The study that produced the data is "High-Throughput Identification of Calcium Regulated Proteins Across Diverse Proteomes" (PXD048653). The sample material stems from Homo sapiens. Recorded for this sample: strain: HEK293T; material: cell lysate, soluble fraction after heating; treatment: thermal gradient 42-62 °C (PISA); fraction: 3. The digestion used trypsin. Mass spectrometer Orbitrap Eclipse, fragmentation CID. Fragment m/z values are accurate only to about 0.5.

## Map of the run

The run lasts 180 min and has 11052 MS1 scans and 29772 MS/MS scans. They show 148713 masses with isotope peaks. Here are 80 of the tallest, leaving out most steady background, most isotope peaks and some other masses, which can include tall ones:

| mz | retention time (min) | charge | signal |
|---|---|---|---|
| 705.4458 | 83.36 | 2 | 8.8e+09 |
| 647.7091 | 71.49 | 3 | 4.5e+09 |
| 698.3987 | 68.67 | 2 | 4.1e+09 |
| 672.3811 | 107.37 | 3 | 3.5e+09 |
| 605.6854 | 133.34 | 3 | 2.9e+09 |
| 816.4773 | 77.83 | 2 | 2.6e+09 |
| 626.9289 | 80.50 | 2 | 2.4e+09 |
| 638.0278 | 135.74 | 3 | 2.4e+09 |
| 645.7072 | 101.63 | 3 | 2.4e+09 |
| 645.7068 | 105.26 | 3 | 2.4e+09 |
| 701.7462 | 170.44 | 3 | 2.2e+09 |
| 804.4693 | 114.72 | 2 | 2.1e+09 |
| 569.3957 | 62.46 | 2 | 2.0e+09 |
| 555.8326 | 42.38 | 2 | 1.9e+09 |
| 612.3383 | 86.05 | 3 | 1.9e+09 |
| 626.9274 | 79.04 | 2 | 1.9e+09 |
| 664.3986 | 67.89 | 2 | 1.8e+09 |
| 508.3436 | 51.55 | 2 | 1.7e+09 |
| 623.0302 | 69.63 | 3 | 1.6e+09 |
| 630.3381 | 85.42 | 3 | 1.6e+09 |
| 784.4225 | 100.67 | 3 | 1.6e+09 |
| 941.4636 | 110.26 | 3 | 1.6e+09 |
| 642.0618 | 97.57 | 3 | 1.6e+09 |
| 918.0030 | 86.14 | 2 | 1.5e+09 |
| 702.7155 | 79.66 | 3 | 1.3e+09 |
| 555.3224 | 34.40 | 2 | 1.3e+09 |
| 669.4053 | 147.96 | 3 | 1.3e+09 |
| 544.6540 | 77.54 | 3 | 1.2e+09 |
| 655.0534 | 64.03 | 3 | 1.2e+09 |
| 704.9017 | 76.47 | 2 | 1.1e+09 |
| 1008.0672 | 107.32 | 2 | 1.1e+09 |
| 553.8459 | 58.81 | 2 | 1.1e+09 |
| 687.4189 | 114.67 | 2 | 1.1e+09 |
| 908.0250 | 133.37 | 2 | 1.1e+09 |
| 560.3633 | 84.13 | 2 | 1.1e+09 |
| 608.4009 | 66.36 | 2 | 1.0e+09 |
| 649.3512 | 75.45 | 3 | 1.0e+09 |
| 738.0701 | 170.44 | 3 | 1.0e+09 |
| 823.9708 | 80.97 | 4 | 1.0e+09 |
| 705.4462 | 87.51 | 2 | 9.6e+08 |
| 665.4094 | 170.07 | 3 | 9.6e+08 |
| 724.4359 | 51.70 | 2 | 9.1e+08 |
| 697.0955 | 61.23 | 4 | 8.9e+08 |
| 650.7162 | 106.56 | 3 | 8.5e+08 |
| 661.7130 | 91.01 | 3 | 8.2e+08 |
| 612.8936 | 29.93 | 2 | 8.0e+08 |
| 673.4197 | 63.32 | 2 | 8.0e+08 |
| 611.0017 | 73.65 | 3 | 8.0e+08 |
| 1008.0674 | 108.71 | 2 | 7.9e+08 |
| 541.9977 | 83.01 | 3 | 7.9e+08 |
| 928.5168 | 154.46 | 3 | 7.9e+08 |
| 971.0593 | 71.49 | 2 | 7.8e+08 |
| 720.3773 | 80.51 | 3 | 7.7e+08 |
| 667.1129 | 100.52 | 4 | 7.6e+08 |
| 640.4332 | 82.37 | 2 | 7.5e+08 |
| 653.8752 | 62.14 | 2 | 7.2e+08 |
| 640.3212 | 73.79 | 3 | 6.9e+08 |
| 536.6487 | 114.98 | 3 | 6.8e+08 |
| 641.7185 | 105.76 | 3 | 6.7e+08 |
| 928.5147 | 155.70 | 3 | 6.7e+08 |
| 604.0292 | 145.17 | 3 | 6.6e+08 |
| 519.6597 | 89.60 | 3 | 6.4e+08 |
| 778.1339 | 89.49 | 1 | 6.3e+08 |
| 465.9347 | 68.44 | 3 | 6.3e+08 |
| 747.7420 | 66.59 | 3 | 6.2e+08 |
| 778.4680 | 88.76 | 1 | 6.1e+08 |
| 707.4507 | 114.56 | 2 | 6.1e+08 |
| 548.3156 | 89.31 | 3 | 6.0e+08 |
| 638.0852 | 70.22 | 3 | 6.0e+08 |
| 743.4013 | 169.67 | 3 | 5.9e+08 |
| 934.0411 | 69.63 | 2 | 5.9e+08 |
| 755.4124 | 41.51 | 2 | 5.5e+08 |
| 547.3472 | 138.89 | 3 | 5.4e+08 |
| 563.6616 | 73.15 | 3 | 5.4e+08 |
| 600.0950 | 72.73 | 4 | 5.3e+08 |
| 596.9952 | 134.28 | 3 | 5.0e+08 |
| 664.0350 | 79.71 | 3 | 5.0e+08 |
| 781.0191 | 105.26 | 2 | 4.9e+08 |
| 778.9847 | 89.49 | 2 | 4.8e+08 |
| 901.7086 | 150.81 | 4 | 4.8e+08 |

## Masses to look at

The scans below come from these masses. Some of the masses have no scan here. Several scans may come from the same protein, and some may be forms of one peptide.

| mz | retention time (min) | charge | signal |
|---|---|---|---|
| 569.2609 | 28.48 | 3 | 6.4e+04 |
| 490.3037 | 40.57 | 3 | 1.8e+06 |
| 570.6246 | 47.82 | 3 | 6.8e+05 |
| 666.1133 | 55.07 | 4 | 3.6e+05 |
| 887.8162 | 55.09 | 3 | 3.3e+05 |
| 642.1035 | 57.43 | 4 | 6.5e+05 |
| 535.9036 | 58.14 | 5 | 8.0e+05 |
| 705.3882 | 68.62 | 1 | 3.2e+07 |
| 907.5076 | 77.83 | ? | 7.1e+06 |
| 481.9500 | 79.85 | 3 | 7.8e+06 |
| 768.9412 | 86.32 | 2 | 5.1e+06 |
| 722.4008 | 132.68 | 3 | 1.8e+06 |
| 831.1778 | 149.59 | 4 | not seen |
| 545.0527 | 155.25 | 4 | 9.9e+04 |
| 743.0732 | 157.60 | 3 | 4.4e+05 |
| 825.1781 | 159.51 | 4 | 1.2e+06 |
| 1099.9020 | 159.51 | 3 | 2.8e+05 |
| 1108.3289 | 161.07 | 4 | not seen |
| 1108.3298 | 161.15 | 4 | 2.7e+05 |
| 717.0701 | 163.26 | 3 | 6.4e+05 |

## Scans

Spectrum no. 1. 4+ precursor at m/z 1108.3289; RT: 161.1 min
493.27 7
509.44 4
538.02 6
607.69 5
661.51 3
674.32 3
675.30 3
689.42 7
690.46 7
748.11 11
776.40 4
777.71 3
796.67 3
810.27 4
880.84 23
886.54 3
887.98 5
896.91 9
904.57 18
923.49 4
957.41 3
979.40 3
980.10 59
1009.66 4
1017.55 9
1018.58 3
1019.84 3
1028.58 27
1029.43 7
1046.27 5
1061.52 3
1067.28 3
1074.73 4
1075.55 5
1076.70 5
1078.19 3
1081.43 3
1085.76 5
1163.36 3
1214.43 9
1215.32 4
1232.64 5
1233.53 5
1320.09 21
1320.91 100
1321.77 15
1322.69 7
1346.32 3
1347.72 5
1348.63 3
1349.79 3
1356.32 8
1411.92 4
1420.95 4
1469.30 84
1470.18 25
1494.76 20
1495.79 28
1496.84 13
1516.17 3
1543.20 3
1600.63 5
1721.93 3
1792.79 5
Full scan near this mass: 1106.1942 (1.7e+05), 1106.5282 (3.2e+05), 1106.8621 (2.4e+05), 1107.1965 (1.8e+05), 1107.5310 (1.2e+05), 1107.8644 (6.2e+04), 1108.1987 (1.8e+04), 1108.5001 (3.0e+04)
Proposed peptide: [TMTpro]-STPVSQLGSADFPEAPDPFQPLGADSGDPFQSK[TMTpro]K[TMTpro] [90%]
Source protein: Epidermal growth factor receptor substrate 15-like 1 (EPS15L1, Q9UBC2)
Fragment ions: 1214.43 (y17(2+)), 1320.09 (y19(2+)), 880.84 (y19(3+)), 493.27 (b2), 689.42 (b4), 776.40 (b5), 904.57 (b6), 1017.55 (b7), 1074.73 (b8), 1232.64 (b10), 1347.72 (b11), 1494.76 (b12), 748.11 (b12(2+)), 896.91 (b15(2+)), 886.54 (b6-H2O), 1721.93 (b31-H2O(2+)), 1018.58 (b7 iso1)

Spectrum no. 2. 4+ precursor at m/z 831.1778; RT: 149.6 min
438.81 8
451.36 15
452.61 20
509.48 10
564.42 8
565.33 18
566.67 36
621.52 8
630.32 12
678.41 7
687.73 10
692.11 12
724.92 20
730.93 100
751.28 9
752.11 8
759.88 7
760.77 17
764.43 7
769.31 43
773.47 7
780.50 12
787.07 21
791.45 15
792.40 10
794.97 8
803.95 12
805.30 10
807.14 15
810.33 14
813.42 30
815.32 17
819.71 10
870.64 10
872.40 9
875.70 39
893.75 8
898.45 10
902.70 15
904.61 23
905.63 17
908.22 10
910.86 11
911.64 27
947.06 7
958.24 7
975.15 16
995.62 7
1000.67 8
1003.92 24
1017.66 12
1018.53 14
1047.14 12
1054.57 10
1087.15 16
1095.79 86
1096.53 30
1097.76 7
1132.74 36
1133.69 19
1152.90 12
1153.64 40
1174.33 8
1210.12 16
Proposed peptide: FNRYPLIIDPSGQATEFIMNEYK[TMTpro]DR [99%]
Source protein: Cytoplasmic dynein 1 heavy chain 1 (DYNC1H1, Q14204)
Fragment ions: 760.77 (y9(2+)), 875.70 (y11(2+)), 975.15 (y13(2+)), 1003.92 (y14(2+)), 1047.14 (y15(2+)), 1095.79 (y16(2+)), 730.93 (y16(3+)), 769.31 (y17(3+)), 807.14 (y18(3+)), 678.41 (b5), 791.45 (b6), 904.61 (b7), 1017.66 (b8), 509.48 (b8(2+)), 1132.74 (b9), 687.73 (b12(2+)), 787.07 (b14(2+)), 564.42 (b4-NH3), 773.47 (b6-H2O), 1000.67 (b8-NH3), 1133.69 (b9 iso1)

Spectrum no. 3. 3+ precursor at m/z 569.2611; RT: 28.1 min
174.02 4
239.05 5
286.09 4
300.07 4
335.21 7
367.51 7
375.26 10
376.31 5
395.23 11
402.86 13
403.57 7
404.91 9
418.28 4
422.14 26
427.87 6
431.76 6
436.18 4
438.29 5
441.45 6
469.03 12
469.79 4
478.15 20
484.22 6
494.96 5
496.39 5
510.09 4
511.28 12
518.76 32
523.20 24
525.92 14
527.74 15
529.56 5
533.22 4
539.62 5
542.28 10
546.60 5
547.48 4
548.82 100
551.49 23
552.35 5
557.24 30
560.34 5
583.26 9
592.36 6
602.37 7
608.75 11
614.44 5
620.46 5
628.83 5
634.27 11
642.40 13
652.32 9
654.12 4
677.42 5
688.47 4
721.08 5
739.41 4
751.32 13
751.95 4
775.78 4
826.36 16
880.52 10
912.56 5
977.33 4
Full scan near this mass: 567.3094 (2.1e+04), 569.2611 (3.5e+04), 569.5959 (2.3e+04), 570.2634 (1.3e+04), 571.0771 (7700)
Proposed peptide: [TMTpro]-LDSMESSETSC[Carbamidomethyl]R [99%]
Source protein: 5'-AMP-activated protein kinase subunit beta-2 (PRKAB2, O43741)
Fragment ions: 335.21 (y2), 422.14 (y3), 523.20 (y4), 652.32 (y5), 739.41 (y6), 826.36 (y7), 478.15 (y8(2+)), 418.28 (b1), 620.46 (b3), 751.32 (b4), 880.52 (b5), 484.22 (b6(2+)), 527.74 (b7(2+)), 404.91 (y7-H2O(2+)), 602.37 (b3-H2O), 518.76 (b7-H2O(2+)), 583.26 (b8-H2O(2+))

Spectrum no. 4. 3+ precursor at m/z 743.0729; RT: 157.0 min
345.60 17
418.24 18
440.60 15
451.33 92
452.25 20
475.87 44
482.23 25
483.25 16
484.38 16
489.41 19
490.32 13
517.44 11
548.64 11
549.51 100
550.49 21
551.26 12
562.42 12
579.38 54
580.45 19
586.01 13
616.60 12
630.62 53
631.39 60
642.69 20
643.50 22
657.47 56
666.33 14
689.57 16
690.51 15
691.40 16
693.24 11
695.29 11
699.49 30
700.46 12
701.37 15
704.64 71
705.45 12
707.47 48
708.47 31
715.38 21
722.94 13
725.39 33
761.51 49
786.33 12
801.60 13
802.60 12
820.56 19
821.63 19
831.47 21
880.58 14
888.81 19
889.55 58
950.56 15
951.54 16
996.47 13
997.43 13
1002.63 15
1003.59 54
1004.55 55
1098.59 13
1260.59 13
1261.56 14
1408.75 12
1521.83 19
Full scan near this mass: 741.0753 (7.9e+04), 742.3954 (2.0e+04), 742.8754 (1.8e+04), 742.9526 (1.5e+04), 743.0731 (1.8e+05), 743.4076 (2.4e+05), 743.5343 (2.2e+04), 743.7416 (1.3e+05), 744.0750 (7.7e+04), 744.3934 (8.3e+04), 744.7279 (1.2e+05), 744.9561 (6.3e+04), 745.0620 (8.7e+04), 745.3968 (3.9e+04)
Proposed peptide: [TMTpro]-DQFALAM[Oxidation]YFIQQK[TMTpro] [99%]
Source protein: Epidermal growth factor receptor substrate 15-like 1 (EPS15L1, Q9UBC2)
Fragment ions: 451.33 (y1), 579.38 (y2), 707.47 (y3), 820.56 (y4), 695.29 (b3), 950.56 (b6), 475.87 (b6(2+)), 549.51 (b7(2+)), 1260.59 (b8), 704.64 (b9(2+)), 562.42 (y2-NH3), 452.25 (y1 iso1), 580.45 (y2 iso1)

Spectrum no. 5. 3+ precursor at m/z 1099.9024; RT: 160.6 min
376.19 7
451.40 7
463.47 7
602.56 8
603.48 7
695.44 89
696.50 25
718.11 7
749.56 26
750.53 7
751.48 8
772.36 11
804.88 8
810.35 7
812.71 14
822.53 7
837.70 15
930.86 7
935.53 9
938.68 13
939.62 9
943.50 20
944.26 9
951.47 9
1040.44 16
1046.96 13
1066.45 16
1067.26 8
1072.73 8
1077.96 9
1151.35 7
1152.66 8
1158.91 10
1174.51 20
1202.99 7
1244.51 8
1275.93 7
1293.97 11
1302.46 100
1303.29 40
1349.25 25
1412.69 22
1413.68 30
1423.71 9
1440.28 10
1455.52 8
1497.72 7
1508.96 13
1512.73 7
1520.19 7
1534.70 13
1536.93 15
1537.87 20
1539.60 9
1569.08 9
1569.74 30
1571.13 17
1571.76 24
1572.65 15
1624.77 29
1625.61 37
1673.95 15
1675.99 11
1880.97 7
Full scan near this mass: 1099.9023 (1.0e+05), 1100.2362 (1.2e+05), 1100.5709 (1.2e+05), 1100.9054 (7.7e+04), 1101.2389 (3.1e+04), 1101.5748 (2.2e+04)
Proposed peptide: [TMTpro]-ALLFSN[Deamidated]NTQELHPDPFQTEDPFK[TMTpro] [65%] or [TMTpro]-ALLFSNN[Deamidated]TQELHPDPFQTEDPFK[TMTpro] [20%]
Too few site-determining ions to place the modification firmly.
Source protein: Epidermal growth factor receptor substrate 15-like 1 (EPS15L1, Q9UBC2)
Fragment ions, taking the likeliest candidate: 451.40 (y1), 695.44 (y3), 810.35 (y4), 1040.44 (y6), 1412.69 (y9), 1624.77 (y11), 812.71 (y11(2+)), 1066.45 (y15(2+)), 1174.51 (y17(2+)), 376.19 (b1), 602.56 (b3), 749.56 (b4), 951.47 (b6), 1423.71 (b10), 1536.93 (b11), 1673.95 (b12), 837.70 (b12(2+)), 943.50 (b14(2+)), 1244.51 (b19(2+)), 1302.46 (b20(2+)), 696.50 (y3 iso1), 750.53 (b4 iso1)

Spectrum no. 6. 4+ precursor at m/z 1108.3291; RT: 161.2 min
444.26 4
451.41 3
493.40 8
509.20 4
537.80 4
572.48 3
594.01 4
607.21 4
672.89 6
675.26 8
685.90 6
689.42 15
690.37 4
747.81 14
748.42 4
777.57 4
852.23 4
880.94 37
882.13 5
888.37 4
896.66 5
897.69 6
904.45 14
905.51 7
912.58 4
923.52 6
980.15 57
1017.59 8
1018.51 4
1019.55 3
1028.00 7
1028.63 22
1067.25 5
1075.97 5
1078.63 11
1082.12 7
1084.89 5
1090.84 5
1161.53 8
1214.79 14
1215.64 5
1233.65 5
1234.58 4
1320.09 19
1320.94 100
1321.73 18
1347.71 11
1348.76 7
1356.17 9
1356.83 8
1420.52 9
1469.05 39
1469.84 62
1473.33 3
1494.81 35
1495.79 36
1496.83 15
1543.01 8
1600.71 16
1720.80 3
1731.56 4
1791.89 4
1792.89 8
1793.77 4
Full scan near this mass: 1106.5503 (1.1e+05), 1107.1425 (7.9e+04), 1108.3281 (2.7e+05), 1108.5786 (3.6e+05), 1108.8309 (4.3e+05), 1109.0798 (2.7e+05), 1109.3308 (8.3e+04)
Same precursor as scan 1 and at about the same time. Shared peaks include that scan's b2, b4, b7, b11, b12, b12(2+), y19(2+) and y19(3+).
Proposed peptide: [TMTpro]-STPVSQLGSADFPEAPDPFQPLGADSGDPFQSK[TMTpro]K[TMTpro] [90%]
Source protein: Epidermal growth factor receptor substrate 15-like 1 (EPS15L1, Q9UBC2)
Fragment ions: 451.41 (y1), 1320.09 (y19(2+)), 880.94 (y19(3+)), 1356.17 (y20(2+)), 1420.52 (y21(2+)), 1469.05 (y22(2+)), 493.40 (b2), 689.42 (b4), 1017.59 (b7), 1161.53 (b9), 1347.71 (b11), 1494.81 (b12), 747.81 (b12(2+)), 1720.80 (b14), 1791.89 (b15), 904.45 (b6 or y20(3+)), 690.37 (b4 iso1), 1018.51 (b7 iso1), 1495.79 (b12 iso1)

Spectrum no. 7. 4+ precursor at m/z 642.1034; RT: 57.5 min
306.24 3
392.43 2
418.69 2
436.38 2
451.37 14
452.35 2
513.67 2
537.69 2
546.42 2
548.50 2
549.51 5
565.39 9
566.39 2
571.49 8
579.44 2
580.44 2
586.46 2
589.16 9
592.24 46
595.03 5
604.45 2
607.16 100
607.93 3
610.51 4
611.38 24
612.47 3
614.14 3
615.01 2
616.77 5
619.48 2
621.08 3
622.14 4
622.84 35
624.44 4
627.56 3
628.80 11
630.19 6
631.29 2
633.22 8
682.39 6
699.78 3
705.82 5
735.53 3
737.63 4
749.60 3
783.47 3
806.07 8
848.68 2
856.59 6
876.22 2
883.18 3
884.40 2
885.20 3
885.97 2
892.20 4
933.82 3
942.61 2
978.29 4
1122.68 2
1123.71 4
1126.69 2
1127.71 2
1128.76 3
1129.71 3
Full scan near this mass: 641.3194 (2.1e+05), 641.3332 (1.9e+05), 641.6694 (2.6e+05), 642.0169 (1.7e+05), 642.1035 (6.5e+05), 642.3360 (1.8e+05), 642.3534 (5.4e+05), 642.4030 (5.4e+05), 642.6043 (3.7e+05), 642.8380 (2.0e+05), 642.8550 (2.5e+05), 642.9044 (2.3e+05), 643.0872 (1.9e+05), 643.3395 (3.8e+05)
Proposed peptide: [TMTpro]-ETHSVDRLPSALTATAC[Carbamidomethyl]K[TMTpro] [99%]
Source protein: La-related protein 4B (LARP4B, Q92615)
Fragment ions: 451.37 (y1), 611.38 (y2), 682.39 (y3), 783.47 (y4), 565.39 (b7(2+)), 749.60 (b11(2+)), 806.07 (b12(2+)), 856.59 (b13(2+)), 571.49 (b13(3+)), 892.20 (b14(2+)), 942.61 (b15(2+)), 628.80 (b15(3+)), 589.16 (b14-H2O(3+)), 622.84 (b15-H2O(3+)), 452.35 (y1 iso1), 612.47 (y2 iso1)

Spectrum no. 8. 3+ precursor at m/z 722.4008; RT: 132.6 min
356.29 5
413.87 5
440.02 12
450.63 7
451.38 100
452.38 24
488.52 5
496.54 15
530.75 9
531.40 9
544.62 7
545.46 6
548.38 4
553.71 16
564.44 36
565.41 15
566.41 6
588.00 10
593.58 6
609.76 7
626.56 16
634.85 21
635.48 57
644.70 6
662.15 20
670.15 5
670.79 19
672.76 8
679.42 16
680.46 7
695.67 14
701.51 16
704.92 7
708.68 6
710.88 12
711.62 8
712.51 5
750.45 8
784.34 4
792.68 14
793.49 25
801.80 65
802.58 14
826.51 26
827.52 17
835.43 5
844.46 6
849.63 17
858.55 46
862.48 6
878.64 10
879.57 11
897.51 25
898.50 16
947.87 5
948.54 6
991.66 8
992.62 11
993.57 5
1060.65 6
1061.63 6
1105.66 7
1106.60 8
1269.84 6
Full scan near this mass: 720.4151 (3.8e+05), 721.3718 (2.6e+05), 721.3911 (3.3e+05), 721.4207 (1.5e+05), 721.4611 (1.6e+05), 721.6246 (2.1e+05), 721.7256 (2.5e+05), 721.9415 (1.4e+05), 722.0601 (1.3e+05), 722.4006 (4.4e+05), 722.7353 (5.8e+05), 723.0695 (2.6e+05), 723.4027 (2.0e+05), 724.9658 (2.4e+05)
Proposed peptide: [TMTpro]-W[Trp->Kynurenin]AIAQLNYADM[Oxidation]LK[TMTpro] [85%]
Source protein: Cytoplasmic dynein 1 heavy chain 1 (DYNC1H1, Q14204)
Fragment ions: 451.38 (y1), 564.44 (y2), 356.29 (y3(2+)), 826.51 (y4), 413.87 (y4(2+)), 897.51 (y5), 1060.65 (y6), 530.75 (y6(2+)), 588.00 (y7(2+)), 708.68 (y9(2+)), 679.42 (b3), 750.45 (b4), 878.64 (b5), 991.66 (b6), 496.54 (b6(2+)), 1105.66 (b7), 553.71 (b7(2+)), 634.85 (b8(2+)), 670.79 (b9(2+)), 801.80 (b11(2+)), 879.57 (y5-H2O), 548.38 (b2-H2O), 452.38 (y1 iso1), 565.41 (y2 iso1), 680.46 (b3 iso1), 827.52 (y4 iso1), 898.50 (y5 iso1)

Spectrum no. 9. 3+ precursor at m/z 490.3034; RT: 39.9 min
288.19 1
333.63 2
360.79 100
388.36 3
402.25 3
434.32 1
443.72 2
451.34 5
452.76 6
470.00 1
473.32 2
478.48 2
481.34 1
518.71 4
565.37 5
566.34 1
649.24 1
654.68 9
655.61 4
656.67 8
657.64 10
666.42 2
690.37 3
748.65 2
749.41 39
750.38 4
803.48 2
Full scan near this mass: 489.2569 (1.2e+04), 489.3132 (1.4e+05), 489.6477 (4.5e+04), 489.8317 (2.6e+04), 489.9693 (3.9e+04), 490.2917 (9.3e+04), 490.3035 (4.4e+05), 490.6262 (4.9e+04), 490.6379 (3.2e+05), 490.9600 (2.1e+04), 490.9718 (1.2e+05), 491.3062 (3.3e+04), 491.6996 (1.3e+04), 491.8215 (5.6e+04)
Proposed peptide: no reliable match

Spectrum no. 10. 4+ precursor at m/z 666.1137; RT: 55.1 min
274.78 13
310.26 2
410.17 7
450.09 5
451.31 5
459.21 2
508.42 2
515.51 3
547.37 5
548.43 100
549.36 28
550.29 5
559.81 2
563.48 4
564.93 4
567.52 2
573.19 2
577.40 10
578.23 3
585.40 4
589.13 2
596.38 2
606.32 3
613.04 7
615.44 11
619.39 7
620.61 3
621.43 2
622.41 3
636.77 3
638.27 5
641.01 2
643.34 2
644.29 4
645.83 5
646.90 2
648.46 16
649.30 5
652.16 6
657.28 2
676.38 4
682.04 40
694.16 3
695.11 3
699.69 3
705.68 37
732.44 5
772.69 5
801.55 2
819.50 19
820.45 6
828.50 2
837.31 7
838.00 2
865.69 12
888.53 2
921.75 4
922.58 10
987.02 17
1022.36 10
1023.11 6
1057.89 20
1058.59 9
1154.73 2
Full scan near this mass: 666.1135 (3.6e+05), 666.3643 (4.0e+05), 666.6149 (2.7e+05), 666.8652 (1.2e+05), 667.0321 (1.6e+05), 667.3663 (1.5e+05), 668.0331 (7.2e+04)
Proposed peptide: [TMTpro]-QGELSPVEDQREGLEAAPK[TMTpro] [98%]
Source protein: Epithelial-stromal interaction protein 1 (EPSTI1, Q96J88)
Fragment ions: 548.43 (y2), 274.78 (y2(2+)), 615.44 (y14(3+)), 682.04 (y16(3+)), 732.44 (b4), 865.69 (b13(2+)), 1057.89 (b17(2+)), 819.50 (y5 or b5), 1022.36 (y16(2+) or b16(2+)), 549.36 (y2 iso1)

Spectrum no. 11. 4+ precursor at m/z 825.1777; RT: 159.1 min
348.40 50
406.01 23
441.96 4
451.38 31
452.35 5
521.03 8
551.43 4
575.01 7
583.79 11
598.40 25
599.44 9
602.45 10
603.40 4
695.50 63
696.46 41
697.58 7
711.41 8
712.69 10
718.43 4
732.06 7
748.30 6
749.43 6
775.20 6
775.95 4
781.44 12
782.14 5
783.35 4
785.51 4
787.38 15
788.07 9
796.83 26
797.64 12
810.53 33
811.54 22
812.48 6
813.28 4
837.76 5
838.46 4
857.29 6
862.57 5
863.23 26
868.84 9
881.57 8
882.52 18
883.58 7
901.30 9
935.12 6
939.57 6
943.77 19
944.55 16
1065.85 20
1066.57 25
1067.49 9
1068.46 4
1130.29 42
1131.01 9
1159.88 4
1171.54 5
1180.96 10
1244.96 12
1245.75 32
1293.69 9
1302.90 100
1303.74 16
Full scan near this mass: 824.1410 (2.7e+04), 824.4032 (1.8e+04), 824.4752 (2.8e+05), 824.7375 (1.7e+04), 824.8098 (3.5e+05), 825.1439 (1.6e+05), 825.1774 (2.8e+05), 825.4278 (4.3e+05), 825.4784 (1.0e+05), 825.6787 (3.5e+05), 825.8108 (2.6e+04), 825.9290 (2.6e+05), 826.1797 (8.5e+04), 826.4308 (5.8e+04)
Proposed peptide: [TMTpro]-ALLFSN[Deamidated]NTQELHPDPFQTEDPFK[TMTpro] [50%] or [TMTpro]-ALLFSNN[Deamidated]TQELHPDPFQTEDPFK[TMTpro] [45%]
Too few site-determining ions to place the modification firmly.
Source protein: Epidermal growth factor receptor substrate 15-like 1 (EPS15L1, Q9UBC2)
Fragment ions, taking the likeliest candidate: 451.38 (y1), 598.40 (y2), 695.50 (y3), 810.53 (y4), 406.01 (y4(2+)), 939.57 (y5), 521.03 (y6(2+)), 881.57 (y12(2+)), 1066.57 (y15(2+)), 711.41 (y15(3+)), 602.45 (b3), 749.43 (b4), 837.76 (b12(2+)), 943.77 (b14(2+)), 1065.85 (b16(2+)), 1244.96 (b19(2+)), 348.40 (a1 or y3(2+)), 452.35 (y1 iso1), 599.44 (y2 iso1), 603.40 (b3 iso1), 811.54 (y4 iso1)

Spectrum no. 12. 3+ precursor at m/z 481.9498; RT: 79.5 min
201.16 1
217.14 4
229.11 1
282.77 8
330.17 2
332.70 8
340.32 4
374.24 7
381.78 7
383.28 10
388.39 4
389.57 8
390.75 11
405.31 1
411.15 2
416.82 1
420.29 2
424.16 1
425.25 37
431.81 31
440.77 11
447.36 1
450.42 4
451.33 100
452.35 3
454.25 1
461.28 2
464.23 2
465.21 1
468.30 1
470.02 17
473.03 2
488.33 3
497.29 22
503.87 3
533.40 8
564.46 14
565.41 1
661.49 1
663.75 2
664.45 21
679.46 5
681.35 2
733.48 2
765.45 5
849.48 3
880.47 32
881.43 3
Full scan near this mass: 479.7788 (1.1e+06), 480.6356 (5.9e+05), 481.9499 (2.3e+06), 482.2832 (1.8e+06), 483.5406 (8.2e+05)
Proposed peptide: [TMTpro]-DLMTDLK[TMTpro] [90%]
Fragment ions: 451.33 (y1), 564.46 (y2), 282.77 (y2(2+)), 679.46 (y3), 340.32 (y3(2+)), 390.75 (y4(2+)), 420.29 (b1), 533.40 (b2), 664.45 (b3), 332.70 (b3(2+)), 765.45 (b4), 383.28 (b4(2+)), 880.47 (b5), 440.77 (b5(2+)), 497.29 (b6(2+)), 381.78 (y4-H2O(2+)), 503.87 (y6-H2O(2+)), 374.24 (b4-H2O(2+)), 431.81 (b5-H2O(2+)), 488.33 (b6-H2O(2+)), 452.35 (y1 iso1), 565.41 (y2 iso1), 881.43 (b5 iso1)

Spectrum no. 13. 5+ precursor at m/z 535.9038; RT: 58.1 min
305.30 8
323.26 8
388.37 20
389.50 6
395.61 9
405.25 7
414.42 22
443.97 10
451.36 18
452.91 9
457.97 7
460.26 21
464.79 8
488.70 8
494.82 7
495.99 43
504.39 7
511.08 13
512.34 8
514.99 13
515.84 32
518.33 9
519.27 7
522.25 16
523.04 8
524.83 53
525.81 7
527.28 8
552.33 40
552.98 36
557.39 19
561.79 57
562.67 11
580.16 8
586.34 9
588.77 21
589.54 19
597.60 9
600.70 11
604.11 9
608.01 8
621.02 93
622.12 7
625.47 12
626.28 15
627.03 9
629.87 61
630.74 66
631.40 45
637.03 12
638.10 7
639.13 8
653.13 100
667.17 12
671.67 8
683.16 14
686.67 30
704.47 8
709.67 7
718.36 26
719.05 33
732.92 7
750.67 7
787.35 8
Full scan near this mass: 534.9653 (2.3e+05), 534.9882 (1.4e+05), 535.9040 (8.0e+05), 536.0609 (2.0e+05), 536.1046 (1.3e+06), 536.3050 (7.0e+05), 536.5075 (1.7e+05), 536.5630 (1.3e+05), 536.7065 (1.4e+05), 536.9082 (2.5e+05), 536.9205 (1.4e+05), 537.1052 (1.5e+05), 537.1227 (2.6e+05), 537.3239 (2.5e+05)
Proposed peptide: [TMTpro]-RSELEEQQMHLNVGLRK[TMTpro] [99%]
Source protein: Cytoplasmic dynein 1 heavy chain 1 (DYNC1H1, Q14204)
Fragment ions: 451.36 (y1), 495.99 (y6(2+)), 552.33 (y7(2+)), 621.02 (y8(2+)), 686.67 (y9(2+)), 750.67 (y10(2+)), 460.26 (b5(2+)), 524.83 (b6(2+)), 588.77 (b7(2+)), 653.13 (b8(2+)), 718.36 (b9(2+))

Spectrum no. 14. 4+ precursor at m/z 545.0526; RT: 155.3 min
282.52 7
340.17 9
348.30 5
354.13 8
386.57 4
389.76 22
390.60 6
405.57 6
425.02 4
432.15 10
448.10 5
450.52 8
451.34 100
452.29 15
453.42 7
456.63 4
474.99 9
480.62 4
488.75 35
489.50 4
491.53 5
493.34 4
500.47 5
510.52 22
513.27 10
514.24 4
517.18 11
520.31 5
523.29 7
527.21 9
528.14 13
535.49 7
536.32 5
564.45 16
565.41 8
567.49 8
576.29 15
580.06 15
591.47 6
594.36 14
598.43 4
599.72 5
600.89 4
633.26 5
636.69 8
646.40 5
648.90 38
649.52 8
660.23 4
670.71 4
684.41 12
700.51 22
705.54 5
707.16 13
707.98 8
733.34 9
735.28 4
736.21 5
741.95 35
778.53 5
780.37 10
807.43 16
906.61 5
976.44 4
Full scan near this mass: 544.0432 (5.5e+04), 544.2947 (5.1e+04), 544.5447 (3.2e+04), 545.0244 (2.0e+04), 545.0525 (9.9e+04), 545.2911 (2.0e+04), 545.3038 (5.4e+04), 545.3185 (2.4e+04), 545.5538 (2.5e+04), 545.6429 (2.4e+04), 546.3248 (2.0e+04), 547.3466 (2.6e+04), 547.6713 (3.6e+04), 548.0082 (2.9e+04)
Compared with scan 8, this peptide measures about 12.00 Da heavier. Shared peaks include scan 8's y1 and y2. Shifted by that mass, divided by the ion's charge: that scan's b11(2+) to 807.43.
Proposed peptide: [TMTpro]-W[Dioxidation]AIAQLNYADMLK[TMTpro] [90%]
Source protein: Cytoplasmic dynein 1 heavy chain 1 (DYNC1H1, Q14204)
Fragment ions: 451.34 (y1), 564.45 (y2), 580.06 (y7(2+)), 700.51 (y9(2+)), 523.29 (b1), 594.36 (b2), 778.53 (b4), 906.61 (b5), 510.52 (b6(2+)), 567.49 (b7(2+)), 648.90 (b8(2+)), 684.41 (b9(2+)), 741.95 (b10(2+)), 807.43 (b11(2+)), 576.29 (b2-H2O), 452.29 (y1 iso1), 565.41 (y2 iso1)

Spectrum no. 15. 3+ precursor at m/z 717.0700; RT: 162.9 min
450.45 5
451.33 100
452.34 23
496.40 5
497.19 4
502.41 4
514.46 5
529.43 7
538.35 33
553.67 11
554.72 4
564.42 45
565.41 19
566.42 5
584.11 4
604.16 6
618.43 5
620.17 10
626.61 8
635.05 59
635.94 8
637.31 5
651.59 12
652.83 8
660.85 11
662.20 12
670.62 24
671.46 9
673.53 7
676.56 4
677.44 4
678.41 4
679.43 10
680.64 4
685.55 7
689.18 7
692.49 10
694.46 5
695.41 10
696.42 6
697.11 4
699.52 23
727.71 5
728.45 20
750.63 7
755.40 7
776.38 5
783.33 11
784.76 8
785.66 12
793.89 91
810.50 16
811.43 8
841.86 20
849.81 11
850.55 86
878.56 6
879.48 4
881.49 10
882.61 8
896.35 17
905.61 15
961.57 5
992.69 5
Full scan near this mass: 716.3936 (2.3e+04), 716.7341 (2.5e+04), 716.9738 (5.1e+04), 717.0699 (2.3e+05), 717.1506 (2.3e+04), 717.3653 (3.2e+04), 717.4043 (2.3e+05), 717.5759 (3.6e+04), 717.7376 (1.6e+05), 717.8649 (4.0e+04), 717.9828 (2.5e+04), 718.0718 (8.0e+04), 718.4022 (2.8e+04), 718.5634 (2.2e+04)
Compared with scan 8, this peptide measures about 15.99 Da lighter. Shared peaks include that scan's b3, b5, b7(2+), b8(2+), b9(2+), y1 and y2. Shifted by that mass, divided by the ion's charge: that scan's b11(2+) to 793.89, y4 to 810.50, y5 to 881.49.
Proposed peptide: [TMTpro]-W[Trp->Kynurenin]AIAQLNYADMLK[TMTpro] [85%]
Source protein: Cytoplasmic dynein 1 heavy chain 1 (DYNC1H1, Q14204)
Fragment ions: 451.33 (y1), 564.42 (y2), 695.41 (y3), 810.50 (y4), 881.49 (y5), 679.43 (b3), 878.56 (b5), 553.67 (b7(2+)), 635.05 (b8(2+)), 670.62 (b9(2+)), 793.89 (b11(2+)), 849.81 (b12(2+)), 538.35 (a2), 452.34 (y1 iso1), 565.41 (y2 iso1), 696.42 (y3 iso1), 811.43 (y4 iso1)

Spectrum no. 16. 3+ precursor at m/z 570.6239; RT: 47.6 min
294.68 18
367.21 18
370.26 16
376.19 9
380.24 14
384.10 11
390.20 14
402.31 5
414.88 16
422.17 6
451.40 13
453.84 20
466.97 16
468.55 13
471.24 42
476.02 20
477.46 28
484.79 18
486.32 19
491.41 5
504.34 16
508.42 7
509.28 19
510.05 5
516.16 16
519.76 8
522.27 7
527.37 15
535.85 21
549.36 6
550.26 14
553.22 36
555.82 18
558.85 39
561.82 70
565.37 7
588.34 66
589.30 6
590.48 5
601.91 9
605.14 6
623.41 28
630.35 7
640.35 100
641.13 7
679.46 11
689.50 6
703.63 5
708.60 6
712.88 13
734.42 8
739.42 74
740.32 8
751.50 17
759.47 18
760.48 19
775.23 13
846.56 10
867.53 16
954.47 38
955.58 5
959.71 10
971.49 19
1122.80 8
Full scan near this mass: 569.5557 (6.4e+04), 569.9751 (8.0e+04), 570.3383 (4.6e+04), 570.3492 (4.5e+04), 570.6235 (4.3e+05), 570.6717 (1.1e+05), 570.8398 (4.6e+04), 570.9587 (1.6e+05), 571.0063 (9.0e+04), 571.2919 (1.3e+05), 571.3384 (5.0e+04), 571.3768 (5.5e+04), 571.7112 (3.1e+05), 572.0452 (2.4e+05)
Proposed peptide: [TMTpro]-GFMVQT[Dehydrated]GDPTGTGR [90%]
Source protein: Peptidyl-prolyl cis-trans isomerase-like 3 (PPIL3, Q9H2H8)
Fragment ions: 390.20 (y4), 588.34 (y6), 294.68 (y6(2+)), 760.48 (y8), 422.17 (y9(2+)), 971.49 (y10), 486.32 (y10(2+)), 535.85 (y11(2+)), 509.28 (b2), 640.35 (b3), 739.42 (b4), 867.53 (b5), 504.34 (b7(2+)), 561.82 (b8(2+)), 689.50 (b11(2+)), 954.47 (y10-NH3), 759.47 (b13-H2O(2+)), 589.30 (y6 iso1), 740.32 (b4 iso1), 955.58 (y10-NH3 iso1)

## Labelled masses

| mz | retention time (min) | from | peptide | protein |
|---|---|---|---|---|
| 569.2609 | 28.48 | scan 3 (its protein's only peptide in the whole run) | [TMTpro]-LDSMESSETSC[Carbamidomethyl]R | PRKAB2 (rests on one peptide) |
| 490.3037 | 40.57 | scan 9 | not assigned | - |
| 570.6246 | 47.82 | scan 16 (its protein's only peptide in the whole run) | [TMTpro]-GFMVQT[Dehydrated]GDPTGTGR | PPIL3 (rests on one peptide) |
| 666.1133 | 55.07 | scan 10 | [TMTpro]-QGELSPVEDQREGLEAAPK[TMTpro] | EPSTI1 |
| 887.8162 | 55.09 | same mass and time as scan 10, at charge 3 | [TMTpro]-QGELSPVEDQREGLEAAPK[TMTpro] | EPSTI1 |
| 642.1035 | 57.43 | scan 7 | [TMTpro]-ETHSVDRLPSALTATAC[Carbamidomethyl]K[TMTpro] | LARP4B |
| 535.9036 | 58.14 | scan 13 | [TMTpro]-RSELEEQQMHLNVGLRK[TMTpro] | DYNC1H1 |
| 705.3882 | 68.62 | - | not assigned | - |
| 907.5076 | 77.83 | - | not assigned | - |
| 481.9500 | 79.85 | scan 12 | [TMTpro]-DLMTDLK[TMTpro] | - |
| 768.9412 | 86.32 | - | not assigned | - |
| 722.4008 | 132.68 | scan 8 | [TMTpro]-W[Trp->Kynurenin]AIAQLNYADM[Oxidation]LK[TMTpro] | DYNC1H1 |
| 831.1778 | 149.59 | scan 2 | FNRYPLIIDPSGQATEFIMNEYK[TMTpro]DR | DYNC1H1 |
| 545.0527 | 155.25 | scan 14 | [TMTpro]-W[Dioxidation]AIAQLNYADMLK[TMTpro] | DYNC1H1 |
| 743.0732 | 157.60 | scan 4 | [TMTpro]-DQFALAM[Oxidation]YFIQQK[TMTpro] | EPS15L1 |
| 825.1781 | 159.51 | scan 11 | [TMTpro]-ALLFSN[Deamidated]NTQELHPDPFQTEDPFK[TMTpro] (site uncertain) | EPS15L1 |
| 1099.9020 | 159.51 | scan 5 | [TMTpro]-ALLFSN[Deamidated]NTQELHPDPFQTEDPFK[TMTpro] (site uncertain) | EPS15L1 |
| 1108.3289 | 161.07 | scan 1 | [TMTpro]-STPVSQLGSADFPEAPDPFQPLGADSGDPFQSK[TMTpro]K[TMTpro] | EPS15L1 |
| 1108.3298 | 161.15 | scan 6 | [TMTpro]-STPVSQLGSADFPEAPDPFQPLGADSGDPFQSK[TMTpro]K[TMTpro] | EPS15L1 |
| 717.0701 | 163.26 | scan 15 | [TMTpro]-W[Trp->Kynurenin]AIAQLNYADMLK[TMTpro] | DYNC1H1 |

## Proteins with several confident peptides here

- Scans 1, 4, 5, 6 and 11: 3 peptides of Epidermal growth factor receptor substrate 15-like 1 (EPS15L1, Q9UBC2). These scans cover residues 331-343, 605-627 and 796-829 of its 864 residues.
- Scans 2, 8, 13, 14 and 15: 3 peptides of Cytoplasmic dynein 1 heavy chain 1 (DYNC1H1, Q14204). These scans cover residues 3191-3207, 3395-3407 and 3583-3607 of its 4646 residues.